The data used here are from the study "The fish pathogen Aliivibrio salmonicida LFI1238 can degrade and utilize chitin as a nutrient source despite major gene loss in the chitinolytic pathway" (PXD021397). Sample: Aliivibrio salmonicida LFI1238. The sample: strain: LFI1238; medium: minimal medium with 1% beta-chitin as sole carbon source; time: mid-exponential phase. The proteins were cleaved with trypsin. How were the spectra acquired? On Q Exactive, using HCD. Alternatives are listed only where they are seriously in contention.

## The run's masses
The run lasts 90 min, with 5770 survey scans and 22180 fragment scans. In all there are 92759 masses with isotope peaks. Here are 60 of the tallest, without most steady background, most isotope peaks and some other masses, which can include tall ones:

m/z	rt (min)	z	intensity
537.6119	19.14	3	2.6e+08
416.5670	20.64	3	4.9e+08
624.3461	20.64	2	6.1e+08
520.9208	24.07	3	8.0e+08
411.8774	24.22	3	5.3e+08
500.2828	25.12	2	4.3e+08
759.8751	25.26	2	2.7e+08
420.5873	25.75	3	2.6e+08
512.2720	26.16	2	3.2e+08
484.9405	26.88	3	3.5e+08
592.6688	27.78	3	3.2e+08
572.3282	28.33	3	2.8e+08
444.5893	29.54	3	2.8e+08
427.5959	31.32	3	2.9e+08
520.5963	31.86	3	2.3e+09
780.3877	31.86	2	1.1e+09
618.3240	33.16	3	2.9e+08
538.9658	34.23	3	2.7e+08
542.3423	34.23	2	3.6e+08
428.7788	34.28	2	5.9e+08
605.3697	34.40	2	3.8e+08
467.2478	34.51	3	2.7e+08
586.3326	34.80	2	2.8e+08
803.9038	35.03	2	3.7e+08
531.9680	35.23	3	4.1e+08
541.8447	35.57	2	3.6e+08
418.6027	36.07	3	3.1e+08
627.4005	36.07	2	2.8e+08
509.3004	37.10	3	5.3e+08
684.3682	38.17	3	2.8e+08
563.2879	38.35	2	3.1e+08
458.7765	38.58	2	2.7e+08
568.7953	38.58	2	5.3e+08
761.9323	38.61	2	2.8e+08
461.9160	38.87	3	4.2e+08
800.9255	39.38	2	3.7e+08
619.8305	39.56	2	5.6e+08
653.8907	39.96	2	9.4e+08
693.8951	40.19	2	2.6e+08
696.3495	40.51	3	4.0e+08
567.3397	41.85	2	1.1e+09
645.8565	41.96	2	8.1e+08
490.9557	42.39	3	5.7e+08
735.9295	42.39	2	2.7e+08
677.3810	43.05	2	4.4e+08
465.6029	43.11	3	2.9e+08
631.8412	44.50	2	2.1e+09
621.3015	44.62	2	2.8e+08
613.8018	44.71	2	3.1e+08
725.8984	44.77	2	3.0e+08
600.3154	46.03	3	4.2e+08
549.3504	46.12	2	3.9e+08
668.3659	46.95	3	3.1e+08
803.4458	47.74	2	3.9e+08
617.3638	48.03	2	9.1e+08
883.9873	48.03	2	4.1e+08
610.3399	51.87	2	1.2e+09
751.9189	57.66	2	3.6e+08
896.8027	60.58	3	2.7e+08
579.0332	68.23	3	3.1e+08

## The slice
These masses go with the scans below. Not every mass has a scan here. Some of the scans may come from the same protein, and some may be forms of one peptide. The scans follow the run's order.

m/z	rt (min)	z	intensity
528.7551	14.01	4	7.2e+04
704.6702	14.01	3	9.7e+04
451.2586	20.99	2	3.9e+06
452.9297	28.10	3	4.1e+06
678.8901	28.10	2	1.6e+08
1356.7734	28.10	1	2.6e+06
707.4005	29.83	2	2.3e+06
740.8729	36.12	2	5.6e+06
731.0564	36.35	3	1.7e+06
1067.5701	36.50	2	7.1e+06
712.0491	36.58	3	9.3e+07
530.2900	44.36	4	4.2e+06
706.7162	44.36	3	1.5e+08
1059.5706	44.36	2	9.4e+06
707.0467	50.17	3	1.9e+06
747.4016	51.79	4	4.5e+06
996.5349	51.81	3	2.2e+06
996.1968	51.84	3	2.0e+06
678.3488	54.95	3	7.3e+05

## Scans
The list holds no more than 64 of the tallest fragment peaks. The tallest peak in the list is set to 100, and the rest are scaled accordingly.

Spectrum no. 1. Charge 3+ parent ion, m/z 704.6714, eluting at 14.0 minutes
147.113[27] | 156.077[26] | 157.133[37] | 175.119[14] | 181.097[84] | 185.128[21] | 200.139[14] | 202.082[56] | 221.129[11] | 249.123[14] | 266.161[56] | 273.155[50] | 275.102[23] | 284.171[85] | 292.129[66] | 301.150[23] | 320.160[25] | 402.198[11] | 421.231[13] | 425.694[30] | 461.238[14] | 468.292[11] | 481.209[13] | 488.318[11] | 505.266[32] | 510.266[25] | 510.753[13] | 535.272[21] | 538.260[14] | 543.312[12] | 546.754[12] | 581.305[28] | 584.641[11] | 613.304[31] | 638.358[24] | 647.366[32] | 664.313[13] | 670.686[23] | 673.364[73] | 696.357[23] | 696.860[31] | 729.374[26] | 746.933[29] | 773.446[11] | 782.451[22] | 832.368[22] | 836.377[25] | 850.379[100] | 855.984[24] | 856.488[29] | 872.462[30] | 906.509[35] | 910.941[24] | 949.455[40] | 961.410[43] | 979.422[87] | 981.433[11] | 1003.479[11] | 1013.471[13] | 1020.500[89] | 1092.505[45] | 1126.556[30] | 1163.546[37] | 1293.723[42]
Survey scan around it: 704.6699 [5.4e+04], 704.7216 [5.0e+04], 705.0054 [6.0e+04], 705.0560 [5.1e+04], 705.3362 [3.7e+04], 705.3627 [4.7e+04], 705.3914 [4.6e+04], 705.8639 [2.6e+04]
Candidate: YQGEKTEIAIEGEENHHK 0.99
Peak annotations: y1 +K = 147.113 | y2 +H = 284.171 | y3 +H = 421.231 | y4 +N = 535.272 | y5 +E = 664.313 | y7 +GE = 850.379 | y7(2+) = 425.694 | y8 +E = 979.422 | y9 +I = 1092.505 | y9(2+) = 546.754 | y10 +A = 1163.546 | y16(2+) = 910.941 | b2 +YQ = 292.129 | b7 = 836.377 | b8 +I = 949.455 | b9 +A = 1020.500 | b9(2+) = 510.753 | y2-18 = 266.161 | y7-18 = 832.368 | y8-18 = 961.410 | y8-18(2+) = 481.209 | b2-17 = 275.102 | b9-17 = 1003.479 | internal-IA-28 = 157.133 | internal-IA = 185.128
Further peaks fit a co-eluting peptide: SGGVTFAAKPQDHSLKVNKK (3+, m/z 704.72): b3 = 202.082 | b4 = 301.150 | b5 = 402.198 | y4 = 488.318 | y11 = 1293.723

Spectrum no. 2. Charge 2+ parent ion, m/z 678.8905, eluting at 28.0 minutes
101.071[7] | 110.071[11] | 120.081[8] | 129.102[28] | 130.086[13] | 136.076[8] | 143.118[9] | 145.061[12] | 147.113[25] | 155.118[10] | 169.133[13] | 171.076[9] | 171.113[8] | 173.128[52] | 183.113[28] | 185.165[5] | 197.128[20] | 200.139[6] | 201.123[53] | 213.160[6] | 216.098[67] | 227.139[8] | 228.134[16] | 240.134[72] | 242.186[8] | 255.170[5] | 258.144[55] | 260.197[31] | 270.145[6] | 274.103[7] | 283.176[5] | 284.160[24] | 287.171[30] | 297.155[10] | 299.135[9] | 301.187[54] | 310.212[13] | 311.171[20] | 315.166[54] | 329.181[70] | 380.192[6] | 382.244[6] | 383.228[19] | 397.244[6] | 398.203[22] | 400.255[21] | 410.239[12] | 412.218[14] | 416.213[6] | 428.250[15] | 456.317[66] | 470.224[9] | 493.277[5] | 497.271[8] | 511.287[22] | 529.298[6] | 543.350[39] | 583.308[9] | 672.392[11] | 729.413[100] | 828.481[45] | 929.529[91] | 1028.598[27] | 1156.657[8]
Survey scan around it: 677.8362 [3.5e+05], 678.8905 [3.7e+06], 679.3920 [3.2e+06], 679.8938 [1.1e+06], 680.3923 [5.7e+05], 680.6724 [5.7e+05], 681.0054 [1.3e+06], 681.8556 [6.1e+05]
Candidate: LSGAVTVGESPVLK 0.99
Peak annotations: y1 +K = 147.113 | y2 +L = 260.197 | y4 +PV = 456.317 | y5 +S = 543.350 | y6 +E = 672.392 | y7 +G = 729.413 | y8 +V = 828.481 | y9 +T = 929.529 | y10 +V = 1028.598 | y12 +GA = 1156.657 | b2 +LS = 201.123 | b3 +G = 258.144 | b4 +A = 329.181 | b5 +V = 428.250 | b6 +T = 529.298 | y1-18 = 129.102 | y1-17 = 130.086 | y2-18 = 242.186 | b2-18 = 183.113 | b3-18 = 240.134 | b4-18 = 311.171 | b5-18 = 410.239 | b6-18 = 511.287 | a2 = 173.128 | a4 = 301.187 | a5 = 400.255 | internal-AV-28 = 143.118 | internal-SG = 145.061 | internal-PV-28 = 169.133 | internal-AV = 171.113 | internal-VL-28 = 185.165 | internal-PV = 197.128 | internal-VL = 213.160 | internal-SGA = 216.098 | internal-GAV = 228.134 | internal-GES = 274.103 | internal-SPV = 284.160 | internal-PVL = 310.212 | internal-SGAV = 315.166 | internal-SPVL = 397.244

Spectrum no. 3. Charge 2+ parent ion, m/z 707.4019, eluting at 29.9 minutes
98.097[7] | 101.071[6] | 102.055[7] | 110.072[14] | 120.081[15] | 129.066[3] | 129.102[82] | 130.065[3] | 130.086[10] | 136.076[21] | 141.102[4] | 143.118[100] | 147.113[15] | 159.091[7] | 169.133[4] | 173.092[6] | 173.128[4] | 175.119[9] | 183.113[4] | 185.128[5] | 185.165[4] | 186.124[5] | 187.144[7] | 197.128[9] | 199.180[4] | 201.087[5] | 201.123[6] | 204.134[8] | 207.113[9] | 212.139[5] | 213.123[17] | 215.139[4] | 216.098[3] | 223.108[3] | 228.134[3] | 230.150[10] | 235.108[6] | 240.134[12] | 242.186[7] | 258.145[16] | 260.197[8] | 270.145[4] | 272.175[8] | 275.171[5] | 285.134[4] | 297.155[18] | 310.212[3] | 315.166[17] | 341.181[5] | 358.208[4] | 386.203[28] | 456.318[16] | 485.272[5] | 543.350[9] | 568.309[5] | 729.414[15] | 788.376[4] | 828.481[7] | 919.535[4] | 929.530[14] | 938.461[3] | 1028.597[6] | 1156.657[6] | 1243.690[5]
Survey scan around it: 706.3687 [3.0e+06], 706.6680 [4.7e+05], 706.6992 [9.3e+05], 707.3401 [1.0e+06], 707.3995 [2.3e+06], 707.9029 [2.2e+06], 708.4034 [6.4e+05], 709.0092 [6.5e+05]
Compared with scan 2, the neutral mass is about 57.02 Da heavier. The peaks in common include that scan's y2, y4, y5, y7, y8, y9, y10 and y12. Moved by the same mass: scan 2's b2 to 258.145, b3 to 315.166, b4 to 386.203, b5 to 485.272.
Candidate: [Carbamidomethyl]-LSGAVTVGESPVLK 0.90
Peak annotations: y1 +K = 147.113 | y2 +L = 260.197 | y4 +PV = 456.318 | y5 +S = 543.350 | y7 +GE = 729.414 | y8 +V = 828.481 | y9 +T = 929.530 | y10 +V = 1028.597 | y12 +GA = 1156.657 | y13 +S = 1243.690 | b2 +[Carbamidomethyl]-LS = 258.145 | b3 +G = 315.166 | b4 +A = 386.203 | b5 +V = 485.272 | y1-18 = 129.102 | y1-17 = 130.086 | y2-18 = 242.186 | b2-18 = 240.134 | b3-18 = 297.155 | b6-18 = 568.309 | a1 = 143.118 | a2 = 230.150 | a4 = 358.208 | internal-GA-28 = 101.071 | internal-GA = 129.066 | internal-PV-28 = 169.133 | internal-VT-28 = 173.128 | internal-VT-18 = 183.113 | internal-PV = 197.128 | internal-VT = 201.123 | internal-SGA = 216.098 | internal-GAV = 228.134 | internal-PVL = 310.212 | imm E = 102.055

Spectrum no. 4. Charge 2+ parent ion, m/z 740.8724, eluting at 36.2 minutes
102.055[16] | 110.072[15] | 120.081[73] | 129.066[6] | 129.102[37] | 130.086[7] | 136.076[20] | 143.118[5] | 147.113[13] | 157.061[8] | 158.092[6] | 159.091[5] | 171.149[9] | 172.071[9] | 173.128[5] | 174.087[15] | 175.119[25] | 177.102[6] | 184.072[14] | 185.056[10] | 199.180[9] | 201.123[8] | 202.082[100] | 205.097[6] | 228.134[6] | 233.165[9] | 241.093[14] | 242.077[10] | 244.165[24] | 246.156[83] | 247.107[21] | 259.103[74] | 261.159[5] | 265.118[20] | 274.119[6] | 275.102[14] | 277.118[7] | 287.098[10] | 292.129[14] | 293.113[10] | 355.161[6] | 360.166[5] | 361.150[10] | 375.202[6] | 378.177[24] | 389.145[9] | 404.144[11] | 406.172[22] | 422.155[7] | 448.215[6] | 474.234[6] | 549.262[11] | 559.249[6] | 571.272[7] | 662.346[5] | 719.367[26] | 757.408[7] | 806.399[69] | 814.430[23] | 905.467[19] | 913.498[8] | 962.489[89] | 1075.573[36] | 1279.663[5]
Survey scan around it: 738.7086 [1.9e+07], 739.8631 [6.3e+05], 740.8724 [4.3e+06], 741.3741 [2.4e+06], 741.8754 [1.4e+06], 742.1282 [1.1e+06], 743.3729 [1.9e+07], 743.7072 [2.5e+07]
Candidate: NSGFLGVSGLTSDAR 0.99
Peak annotations: y1 +R = 175.119 | y2 +A = 246.156 | y4 +SD = 448.215 | y5 +T = 549.262 | y6 +L = 662.346 | y7 +G = 719.367 | y8 +S = 806.399 | y9 +V = 905.467 | y10 +G = 962.489 | y11 +L = 1075.573 | y13 +GF = 1279.663 | b2 +NS = 202.082 | b3 +G = 259.103 | b4 +F = 406.172 | y1-17 = 158.092 | b2-18 = 184.072 | b2-17 = 185.056 | b3-18 = 241.093 | b3-17 = 242.077 | b4-17 = 389.145 | b6-17 = 559.249 | a2 = 174.087 | a4 = 378.177 | internal-GF-28 = 177.102 | internal-GF = 205.097 | internal-FL-28 = 233.165 | internal-FL = 261.159 | internal-SGF-18 = 274.119 | internal-SGF = 292.129 | internal-GFLG = 375.202 | imm F = 120.081
Further peaks fit a co-eluting peptide: EYEFVGPSLTDPK (2+, m/z 741.36): y1 = 147.113 | y2 = 244.165 | b2 = 293.113 | b3 = 422.155 | y7 = 757.408 | y8 = 814.430 | y9 = 913.498

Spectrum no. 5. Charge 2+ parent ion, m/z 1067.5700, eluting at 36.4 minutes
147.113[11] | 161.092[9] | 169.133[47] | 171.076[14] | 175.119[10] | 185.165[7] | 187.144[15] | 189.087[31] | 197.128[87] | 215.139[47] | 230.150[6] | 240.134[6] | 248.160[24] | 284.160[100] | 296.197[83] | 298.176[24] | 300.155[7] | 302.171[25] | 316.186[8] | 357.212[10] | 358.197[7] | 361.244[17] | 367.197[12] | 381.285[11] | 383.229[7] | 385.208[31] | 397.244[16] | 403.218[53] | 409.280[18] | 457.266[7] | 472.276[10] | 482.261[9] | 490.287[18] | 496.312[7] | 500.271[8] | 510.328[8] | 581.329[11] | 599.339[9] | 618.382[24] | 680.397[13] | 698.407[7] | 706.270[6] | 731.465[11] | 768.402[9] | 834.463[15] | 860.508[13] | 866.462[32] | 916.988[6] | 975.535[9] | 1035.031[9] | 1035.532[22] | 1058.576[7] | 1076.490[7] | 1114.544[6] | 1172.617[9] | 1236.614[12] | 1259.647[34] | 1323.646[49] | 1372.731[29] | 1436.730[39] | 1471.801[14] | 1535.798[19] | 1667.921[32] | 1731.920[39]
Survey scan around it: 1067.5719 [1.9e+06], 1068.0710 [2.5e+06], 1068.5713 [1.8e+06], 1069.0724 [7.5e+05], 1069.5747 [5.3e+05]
Candidate: STLTPVVISNM[Oxidation]DEIKELTK 0.99
Peak annotations: y1 +K = 147.113 | y2 +T = 248.160 | y3 +L = 361.244 | y4 +E = 490.287 | y5 +K = 618.382 | y6 +I = 731.465 | y7 +E = 860.508 | y8 +D = 975.535 | y10 +NM[Oxidation] = 1236.614 | y11 +S = 1323.646 | y12 +I = 1436.730 | y13 +V = 1535.798 | y13(2+) = 768.402 | y15 +PV = 1731.920 | y15(2+) = 866.462 | y16(2+) +T = 916.988 | b2 +ST = 189.087 | b3 +L = 302.171 | b4 +T = 403.218 | b5 +P = 500.271 | b6 +V = 599.339 | b7 +V = 698.407 | y2-18 = 230.150 | y4-18 = 472.276 | y9-64 = 1058.576 | y10-64 = 1172.617 | y11-64 = 1259.647 | y12-64 = 1372.731 | y13-64 = 1471.801 | y15-64 = 1667.921 | y15-64(2+) = 834.463 | b2-18 = 171.076 | b3-18 = 284.160 | b4-18 = 385.208 | b5-18 = 482.261 | b6-18 = 581.329 | b7-18 = 680.397 | a2 = 161.092 | internal-PV-28 = 169.133 | internal-TL-28 = 187.144 | internal-PV = 197.128 | internal-TL = 215.139 | internal-PVV = 296.197 | internal-TPV = 298.176 | internal-TLT = 316.186 | internal-TPVV = 397.244 | internal-PVVI = 409.280 | internal-PVVIS = 496.312

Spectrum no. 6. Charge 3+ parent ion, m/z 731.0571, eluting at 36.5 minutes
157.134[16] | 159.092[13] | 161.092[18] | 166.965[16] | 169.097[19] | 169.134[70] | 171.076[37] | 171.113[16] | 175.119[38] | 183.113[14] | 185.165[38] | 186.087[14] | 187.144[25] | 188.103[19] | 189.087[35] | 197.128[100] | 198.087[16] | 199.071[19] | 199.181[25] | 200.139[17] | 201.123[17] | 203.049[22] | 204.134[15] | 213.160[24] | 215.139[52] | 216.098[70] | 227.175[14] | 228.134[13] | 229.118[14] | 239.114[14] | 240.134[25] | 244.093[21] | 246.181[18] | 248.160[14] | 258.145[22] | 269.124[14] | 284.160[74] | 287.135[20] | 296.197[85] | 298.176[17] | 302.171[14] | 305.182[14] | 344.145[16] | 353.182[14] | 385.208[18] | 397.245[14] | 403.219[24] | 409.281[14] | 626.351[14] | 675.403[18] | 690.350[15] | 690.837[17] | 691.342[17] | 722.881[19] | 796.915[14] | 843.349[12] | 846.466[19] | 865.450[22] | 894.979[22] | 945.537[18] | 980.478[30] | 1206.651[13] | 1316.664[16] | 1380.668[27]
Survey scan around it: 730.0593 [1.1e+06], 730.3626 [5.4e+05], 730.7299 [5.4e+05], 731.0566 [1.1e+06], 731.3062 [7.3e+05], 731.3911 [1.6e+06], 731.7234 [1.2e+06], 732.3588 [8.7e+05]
Candidate: STLTPVVISNM[Oxidation]DEIKELTK[Carbamidomethyl] 0.30; else STLTPVVISNM[Oxidation]DEIK[Carbamidomethyl]ELTK 0.05
Localization is not certain.
Peak annotations for the first candidate: y1 +K[Carbamidomethyl] = 204.134 | y2 +T = 305.182 | y5 +KEL = 675.403 | y11 = 1380.668 | y11(2+) = 690.837 | y13(2+) +VI = 796.915 | y15(2+) +PV = 894.979 | b2 +ST = 189.087 | b3 +L = 302.171 | b4 +T = 403.219 | y3-17(2+) = 201.123 | y11-64 = 1316.664 | b2-18 = 171.076 | b3-18 = 284.160 | b4-18 = 385.208 | a2 = 161.092 | internal-PVV = 296.197 | internal-TPV = 298.176 | internal-TPVV = 397.245 | internal-PVVI = 409.281 | y11(2+)+i = 691.342

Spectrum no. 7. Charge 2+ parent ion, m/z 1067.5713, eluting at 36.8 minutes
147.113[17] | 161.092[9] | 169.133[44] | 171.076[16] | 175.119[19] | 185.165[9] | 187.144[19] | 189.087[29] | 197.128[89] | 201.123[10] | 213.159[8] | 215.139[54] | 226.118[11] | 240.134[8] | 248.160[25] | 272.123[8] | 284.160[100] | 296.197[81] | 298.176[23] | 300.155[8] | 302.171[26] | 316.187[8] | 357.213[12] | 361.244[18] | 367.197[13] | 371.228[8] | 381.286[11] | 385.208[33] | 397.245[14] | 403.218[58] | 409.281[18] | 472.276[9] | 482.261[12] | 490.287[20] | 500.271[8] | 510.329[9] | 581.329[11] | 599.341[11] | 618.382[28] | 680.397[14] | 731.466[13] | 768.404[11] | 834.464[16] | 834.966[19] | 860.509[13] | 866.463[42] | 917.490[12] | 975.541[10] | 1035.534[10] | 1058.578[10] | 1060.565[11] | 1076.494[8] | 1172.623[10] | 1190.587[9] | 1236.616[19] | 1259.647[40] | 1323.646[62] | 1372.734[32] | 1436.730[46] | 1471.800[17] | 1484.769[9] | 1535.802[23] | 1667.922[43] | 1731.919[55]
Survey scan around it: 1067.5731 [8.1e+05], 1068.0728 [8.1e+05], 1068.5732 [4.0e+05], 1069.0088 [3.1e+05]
The same precursor as scan 5 and at about the same time. Shared peaks include that scan's y8, y10, y11, y12, y13, y13(2+), y15 and y15(2+).
Candidate: STLTPVVISNM[Oxidation]DEIKELTK 0.99
Peak annotations: y1 +K = 147.113 | y2 +T = 248.160 | y3 +L = 361.244 | y4 +E = 490.287 | y5 +K = 618.382 | y6 +I = 731.466 | y7 +E = 860.509 | y8 +D = 975.541 | y10 +NM[Oxidation] = 1236.616 | y11 +S = 1323.646 | y12 +I = 1436.730 | y13 +V = 1535.802 | y13(2+) = 768.404 | y15 +PV = 1731.919 | y15(2+) = 866.463 | b2 +ST = 189.087 | b3 +L = 302.171 | b4 +T = 403.218 | b5 +P = 500.271 | b6 +V = 599.341 | y4-18 = 472.276 | y9-64 = 1058.578 | y10-64 = 1172.623 | y11-64 = 1259.647 | y12-64 = 1372.734 | y13-64 = 1471.800 | y15-64 = 1667.922 | y15-64(2+) = 834.464 | b2-18 = 171.076 | b3-18 = 284.160 | b4-18 = 385.208 | b5-18 = 482.261 | b6-18 = 581.329 | b7-18 = 680.397 | a2 = 161.092 | internal-PV-28 = 169.133 | internal-VI-28 = 185.165 | internal-TL-28 = 187.144 | internal-PV = 197.128 | internal-IS = 201.123 | internal-VI = 213.159 | internal-TL = 215.139 | internal-PVV = 296.197 | internal-TPV = 298.176 | internal-TLT = 316.187 | internal-EIK = 371.228 | internal-TPVV = 397.245 | internal-PVVI = 409.281 | y15-64(2+)+i = 834.966

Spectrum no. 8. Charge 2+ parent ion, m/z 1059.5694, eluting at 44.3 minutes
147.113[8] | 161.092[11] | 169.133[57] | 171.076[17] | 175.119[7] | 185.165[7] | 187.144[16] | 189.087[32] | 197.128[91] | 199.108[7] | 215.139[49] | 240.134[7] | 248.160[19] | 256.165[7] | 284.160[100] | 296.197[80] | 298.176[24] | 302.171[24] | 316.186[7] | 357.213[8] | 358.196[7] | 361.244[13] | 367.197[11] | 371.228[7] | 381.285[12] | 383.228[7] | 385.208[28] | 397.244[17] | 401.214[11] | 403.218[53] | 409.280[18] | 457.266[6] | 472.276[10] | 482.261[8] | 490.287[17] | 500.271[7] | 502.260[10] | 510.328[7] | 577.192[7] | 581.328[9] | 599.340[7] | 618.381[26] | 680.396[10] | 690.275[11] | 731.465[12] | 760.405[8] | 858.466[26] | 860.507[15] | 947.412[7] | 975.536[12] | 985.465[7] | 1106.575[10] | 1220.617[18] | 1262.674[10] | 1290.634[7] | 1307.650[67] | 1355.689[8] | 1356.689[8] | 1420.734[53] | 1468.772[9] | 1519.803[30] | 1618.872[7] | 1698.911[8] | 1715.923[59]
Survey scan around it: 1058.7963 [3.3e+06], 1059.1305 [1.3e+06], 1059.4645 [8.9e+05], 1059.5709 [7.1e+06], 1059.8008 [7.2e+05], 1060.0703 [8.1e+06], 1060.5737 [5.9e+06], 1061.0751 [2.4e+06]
Relative to scan 5, the neutral mass is about 16.00 Da lighter. Recurring here: scan 5's y1, y2, y3, y4, y5, y6, y7 and y8. Shifted by that mass, divided by the ion's charge: that scan's y10 to 1220.617, y11 to 1307.650, y12 to 1420.734, y13 to 1519.803, y13(2+) to 760.405.
Candidate: STLTPVVISNMDEIKELTK 0.99
Peak annotations: y1 +K = 147.113 | y2 +T = 248.160 | y3 +L = 361.244 | y4 +E = 490.287 | y5 +K = 618.381 | y6 +I = 731.465 | y7 +E = 860.507 | y8 +D = 975.536 | y9 +M = 1106.575 | y10 +N = 1220.617 | y11 +S = 1307.650 | y12 +I = 1420.734 | y13 +V = 1519.803 | y13(2+) = 760.405 | y14 +V = 1618.872 | y15 +P = 1715.923 | y15(2+) = 858.466 | b2 +ST = 189.087 | b3 +L = 302.171 | b4 +T = 403.218 | b5 +P = 500.271 | b6 +V = 599.340 | y4-18 = 472.276 | y11-17 = 1290.634 | y15-17 = 1698.911 | b2-18 = 171.076 | b3-18 = 284.160 | b4-18 = 385.208 | b5-18 = 482.261 | b6-18 = 581.328 | b7-18 = 680.396 | a2 = 161.092 | internal-PV-28 = 169.133 | internal-TL-28 = 187.144 | internal-PV = 197.128 | internal-TP = 199.108 | internal-TL = 215.139 | internal-PVV = 296.197 | internal-TPV = 298.176 | internal-TLT = 316.186 | internal-EIK = 371.228 | internal-TPVV = 397.244 | internal-PVVI = 409.280

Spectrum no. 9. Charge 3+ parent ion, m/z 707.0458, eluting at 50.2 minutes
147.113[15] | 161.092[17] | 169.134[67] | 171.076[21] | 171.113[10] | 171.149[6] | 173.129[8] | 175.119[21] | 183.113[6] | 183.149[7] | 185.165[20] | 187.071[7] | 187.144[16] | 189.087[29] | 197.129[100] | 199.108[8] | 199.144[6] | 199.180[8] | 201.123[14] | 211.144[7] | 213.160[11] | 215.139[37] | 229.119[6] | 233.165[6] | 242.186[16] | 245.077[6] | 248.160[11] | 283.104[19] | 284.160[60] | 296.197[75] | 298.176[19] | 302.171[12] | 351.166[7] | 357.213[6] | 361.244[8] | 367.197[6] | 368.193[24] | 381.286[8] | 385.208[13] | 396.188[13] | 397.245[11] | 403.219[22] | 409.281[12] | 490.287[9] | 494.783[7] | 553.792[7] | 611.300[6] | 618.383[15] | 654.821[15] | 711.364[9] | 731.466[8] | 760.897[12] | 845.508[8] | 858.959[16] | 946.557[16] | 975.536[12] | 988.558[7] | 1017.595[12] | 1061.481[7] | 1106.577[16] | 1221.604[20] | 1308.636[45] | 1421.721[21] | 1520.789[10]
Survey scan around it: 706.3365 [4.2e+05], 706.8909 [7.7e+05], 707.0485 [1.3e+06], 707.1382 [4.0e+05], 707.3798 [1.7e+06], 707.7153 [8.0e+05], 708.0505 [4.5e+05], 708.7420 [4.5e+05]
Relative to scan 8, the neutral mass is about 0.99 Da heavier. The peaks in common include that scan's y1, y2, y3, y4, y5, y6, y8 and y9. Moved by the same mass, divided by the ion's charge: that scan's y10 to 1221.604, y11 to 1308.636, y12 to 1421.721, y13 to 1520.789, y13(2+) to 760.897.
Candidate: STLTPVVISN[Deamidated]MDEIKELTK 0.99
Peak annotations: y1 +K = 147.113 | y2 +T = 248.160 | y3 +L = 361.244 | y4 +E = 490.287 | y5 +K = 618.383 | y6 +I = 731.466 | y8 +DE = 975.536 | y9 +M = 1106.577 | y9(2+) = 553.792 | y10 +N[Deamidated] = 1221.604 | y10(2+) = 611.300 | y11 +S = 1308.636 | y11(2+) = 654.821 | y12 +I = 1421.721 | y12(2+) = 711.364 | y13 +V = 1520.789 | y13(2+) = 760.897 | y15(2+) +PV = 858.959 | b2 +ST = 189.087 | b3 +L = 302.171 | b4 +T = 403.219 | b2-18 = 171.076 | b3-18 = 284.160 | b4-18 = 385.208 | a2 = 161.092 | internal-PVV = 296.197 | internal-TPV = 298.176 | internal-TPVV = 397.245 | internal-PVVI = 409.281

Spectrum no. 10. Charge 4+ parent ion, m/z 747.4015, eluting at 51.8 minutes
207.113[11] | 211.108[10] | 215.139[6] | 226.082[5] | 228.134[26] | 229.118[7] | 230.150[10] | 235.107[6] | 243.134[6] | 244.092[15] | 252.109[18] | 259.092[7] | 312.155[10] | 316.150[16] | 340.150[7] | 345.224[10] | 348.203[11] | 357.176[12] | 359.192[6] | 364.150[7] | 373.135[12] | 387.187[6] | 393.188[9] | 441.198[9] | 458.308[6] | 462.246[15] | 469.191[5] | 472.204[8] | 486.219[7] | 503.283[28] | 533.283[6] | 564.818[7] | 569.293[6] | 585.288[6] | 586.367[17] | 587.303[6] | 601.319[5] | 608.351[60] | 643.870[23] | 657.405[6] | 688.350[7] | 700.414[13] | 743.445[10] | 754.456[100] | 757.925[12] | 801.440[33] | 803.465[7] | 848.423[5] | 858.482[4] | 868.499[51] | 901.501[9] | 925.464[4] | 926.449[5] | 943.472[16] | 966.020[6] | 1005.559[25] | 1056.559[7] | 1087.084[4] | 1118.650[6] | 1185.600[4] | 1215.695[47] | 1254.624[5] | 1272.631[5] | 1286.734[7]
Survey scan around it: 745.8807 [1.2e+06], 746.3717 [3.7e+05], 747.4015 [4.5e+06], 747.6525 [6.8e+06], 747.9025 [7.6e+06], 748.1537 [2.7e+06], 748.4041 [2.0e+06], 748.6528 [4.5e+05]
Candidate: INEEVTKEIESLSDLAPLHNPAGAIGIR 0.99
Peak annotations: y3 +GIR = 345.224 | y4 +I = 458.308 | y6 +GA = 586.367 | y7 +A = 657.405 | y8 +P = 754.456 | y9 +N = 868.499 | y10 +H = 1005.559 | y10(2+) = 503.283 | y11 +L = 1118.650 | y12 +P = 1215.695 | y12(2+) = 608.351 | y13 +A = 1286.734 | y13(2+) = 643.870 | y14(2+) +L = 700.414 | y15(2+) +D = 757.925 | y16(2+) +S = 801.440 | y18(2+) +SL = 901.501 | y19(2+) +E = 966.020 | y21(2+) +EI = 1087.084 | b2 +IN = 228.134 | b3 +E = 357.176 | b4 +E = 486.219 | b5 +V = 585.288 | b8 +TKE = 943.472 | b9 +I = 1056.559 | b10 +E = 1185.600 | b11 +S = 1272.631 | b2-17 = 211.108 | b3-17 = 340.150 | b4-17 = 469.191 | b8-18 = 925.464 | b8-17 = 926.449 | b11-18 = 1254.624 | internal-EI-28 = 215.139 | internal-NE-18 = 226.082 | internal-EV = 229.118 | internal-TK = 230.150 | internal-EI = 243.134 | internal-NE = 244.092 | internal-HN = 252.109 | internal-EE = 259.092 | internal-LSD = 316.150 | internal-PLH = 348.203 | internal-TKE = 359.192 | internal-NEE = 373.135 | internal-SDLA = 387.187 | internal-PLHN = 462.246 | internal-NEEV = 472.204

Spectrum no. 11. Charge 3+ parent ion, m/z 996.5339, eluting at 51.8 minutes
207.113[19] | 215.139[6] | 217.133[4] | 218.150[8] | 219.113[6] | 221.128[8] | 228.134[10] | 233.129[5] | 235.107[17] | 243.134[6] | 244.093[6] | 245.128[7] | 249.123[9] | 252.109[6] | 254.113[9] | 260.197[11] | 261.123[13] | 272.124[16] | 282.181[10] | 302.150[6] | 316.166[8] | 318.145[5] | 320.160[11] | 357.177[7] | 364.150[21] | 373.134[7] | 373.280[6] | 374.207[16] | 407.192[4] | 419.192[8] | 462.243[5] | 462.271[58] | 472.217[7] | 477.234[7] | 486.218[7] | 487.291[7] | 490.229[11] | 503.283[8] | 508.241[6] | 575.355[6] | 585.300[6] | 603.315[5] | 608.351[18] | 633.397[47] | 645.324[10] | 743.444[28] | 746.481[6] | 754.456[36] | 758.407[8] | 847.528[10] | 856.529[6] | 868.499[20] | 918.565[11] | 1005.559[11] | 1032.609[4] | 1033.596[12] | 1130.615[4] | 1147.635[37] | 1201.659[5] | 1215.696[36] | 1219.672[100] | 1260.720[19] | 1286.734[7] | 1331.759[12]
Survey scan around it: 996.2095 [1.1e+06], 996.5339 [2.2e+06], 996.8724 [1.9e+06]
Candidate: INEEVTKEIESLSDLAPLHNPAGAIGIR picked at isotope +1 0.90
Peak annotations: y8 = 754.456 | y9 +N = 868.499 | y10 +H = 1005.559 | y10(2+) = 503.283 | y12 +PL = 1215.696 | y12(2+) = 608.351 | y13 +A = 1286.734 | y23(2+) = 1201.659 | b2 +IN = 228.134 | b3 +E = 357.177 | b4 +E = 486.218

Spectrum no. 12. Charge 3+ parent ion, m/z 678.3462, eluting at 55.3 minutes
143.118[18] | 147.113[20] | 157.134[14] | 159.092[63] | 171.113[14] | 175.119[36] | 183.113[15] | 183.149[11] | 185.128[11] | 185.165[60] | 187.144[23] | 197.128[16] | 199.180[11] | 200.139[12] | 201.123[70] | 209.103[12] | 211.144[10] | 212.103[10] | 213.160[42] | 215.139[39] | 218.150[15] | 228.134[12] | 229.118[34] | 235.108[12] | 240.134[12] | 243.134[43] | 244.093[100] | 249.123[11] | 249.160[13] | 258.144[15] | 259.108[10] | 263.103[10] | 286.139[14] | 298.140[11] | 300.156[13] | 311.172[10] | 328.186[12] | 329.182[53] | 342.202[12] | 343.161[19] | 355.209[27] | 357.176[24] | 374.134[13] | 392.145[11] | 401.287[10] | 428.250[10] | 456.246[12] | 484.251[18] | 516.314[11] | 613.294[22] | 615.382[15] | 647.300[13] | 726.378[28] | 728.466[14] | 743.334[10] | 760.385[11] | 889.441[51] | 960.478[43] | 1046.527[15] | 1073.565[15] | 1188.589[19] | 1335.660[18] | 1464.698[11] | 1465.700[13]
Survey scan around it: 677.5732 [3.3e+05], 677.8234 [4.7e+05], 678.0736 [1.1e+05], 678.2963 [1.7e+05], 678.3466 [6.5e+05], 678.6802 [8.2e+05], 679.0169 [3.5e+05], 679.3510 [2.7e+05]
Candidate: AGDIVIEFDLAYLEEHAK 0.99
Peak annotations: y1 +K = 147.113 | y2 +A = 218.150 | y3 +H = 355.209 | y4 +E = 484.251 | y5 +E = 613.294 | y6 +L = 726.378 | y7 +Y = 889.441 | y10 +DLA = 1188.589 | y11 +F = 1335.660 | y12 +E = 1464.698 | b3 +AGD = 244.093 | b4 +I = 357.176 | b5 +V = 456.246 | y2-18 = 200.139 | y2-17 = 201.123 | a4 = 329.182 | a5 = 428.250 | internal-GDI = 286.139 | internal-DLA = 300.156 | internal-DIV = 328.186 | internal-VIE = 342.202 | internal-EFD-18 = 374.134 | internal-EFD = 392.145 | y12+i = 1465.700

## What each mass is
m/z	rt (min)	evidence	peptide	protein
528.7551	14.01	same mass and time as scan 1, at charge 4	YQGEKTEIAIEGEENHHK	ackA
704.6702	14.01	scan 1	YQGEKTEIAIEGEENHHK	ackA
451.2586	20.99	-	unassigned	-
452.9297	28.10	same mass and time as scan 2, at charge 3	LSGAVTVGESPVLK	crr
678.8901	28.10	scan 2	LSGAVTVGESPVLK	crr
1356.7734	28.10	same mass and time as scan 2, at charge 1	LSGAVTVGESPVLK	crr
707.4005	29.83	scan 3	[Carbamidomethyl]-LSGAVTVGESPVLK	crr
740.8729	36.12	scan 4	NSGFLGVSGLTSDAR	ackA
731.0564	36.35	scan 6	STLTPVVISNM[Oxidation]DEIKELTK[Carbamidomethyl] (only a guess)	crr, if the peptide is right
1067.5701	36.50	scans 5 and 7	STLTPVVISNM[Oxidation]DEIKELTK	crr
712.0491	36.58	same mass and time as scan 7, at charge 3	STLTPVVISNM[Oxidation]DEIKELTK	crr
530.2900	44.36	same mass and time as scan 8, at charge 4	STLTPVVISNMDEIKELTK	crr
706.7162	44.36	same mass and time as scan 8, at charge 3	STLTPVVISNMDEIKELTK	crr
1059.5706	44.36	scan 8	STLTPVVISNMDEIKELTK	crr
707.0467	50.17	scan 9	STLTPVVISN[Deamidated]MDEIKELTK	crr
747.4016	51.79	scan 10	INEEVTKEIESLSDLAPLHNPAGAIGIR	ackA
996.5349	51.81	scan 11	INEEVTKEIESLSDLAPLHNPAGAIGIR picked at isotope +1	ackA
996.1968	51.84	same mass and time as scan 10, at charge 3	INEEVTKEIESLSDLAPLHNPAGAIGIR	ackA
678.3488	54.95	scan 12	AGDIVIEFDLAYLEEHAK	crr

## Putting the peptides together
- Scans 1, 4, 10 and 11: 3 peptides of Acetate kinase (ackA, B6ESI8). These scans cover residues 72-89, 128-155 and 293-307 of its 421 residues.
- Scans 2, 3, 5, 7, 8, 9 and 12: 3 peptides of PTS system glucose-specific EIIA component (crr, B6EJR2). These scans cover residues 116-166 of its 169 residues. Scan 6 may belong here too.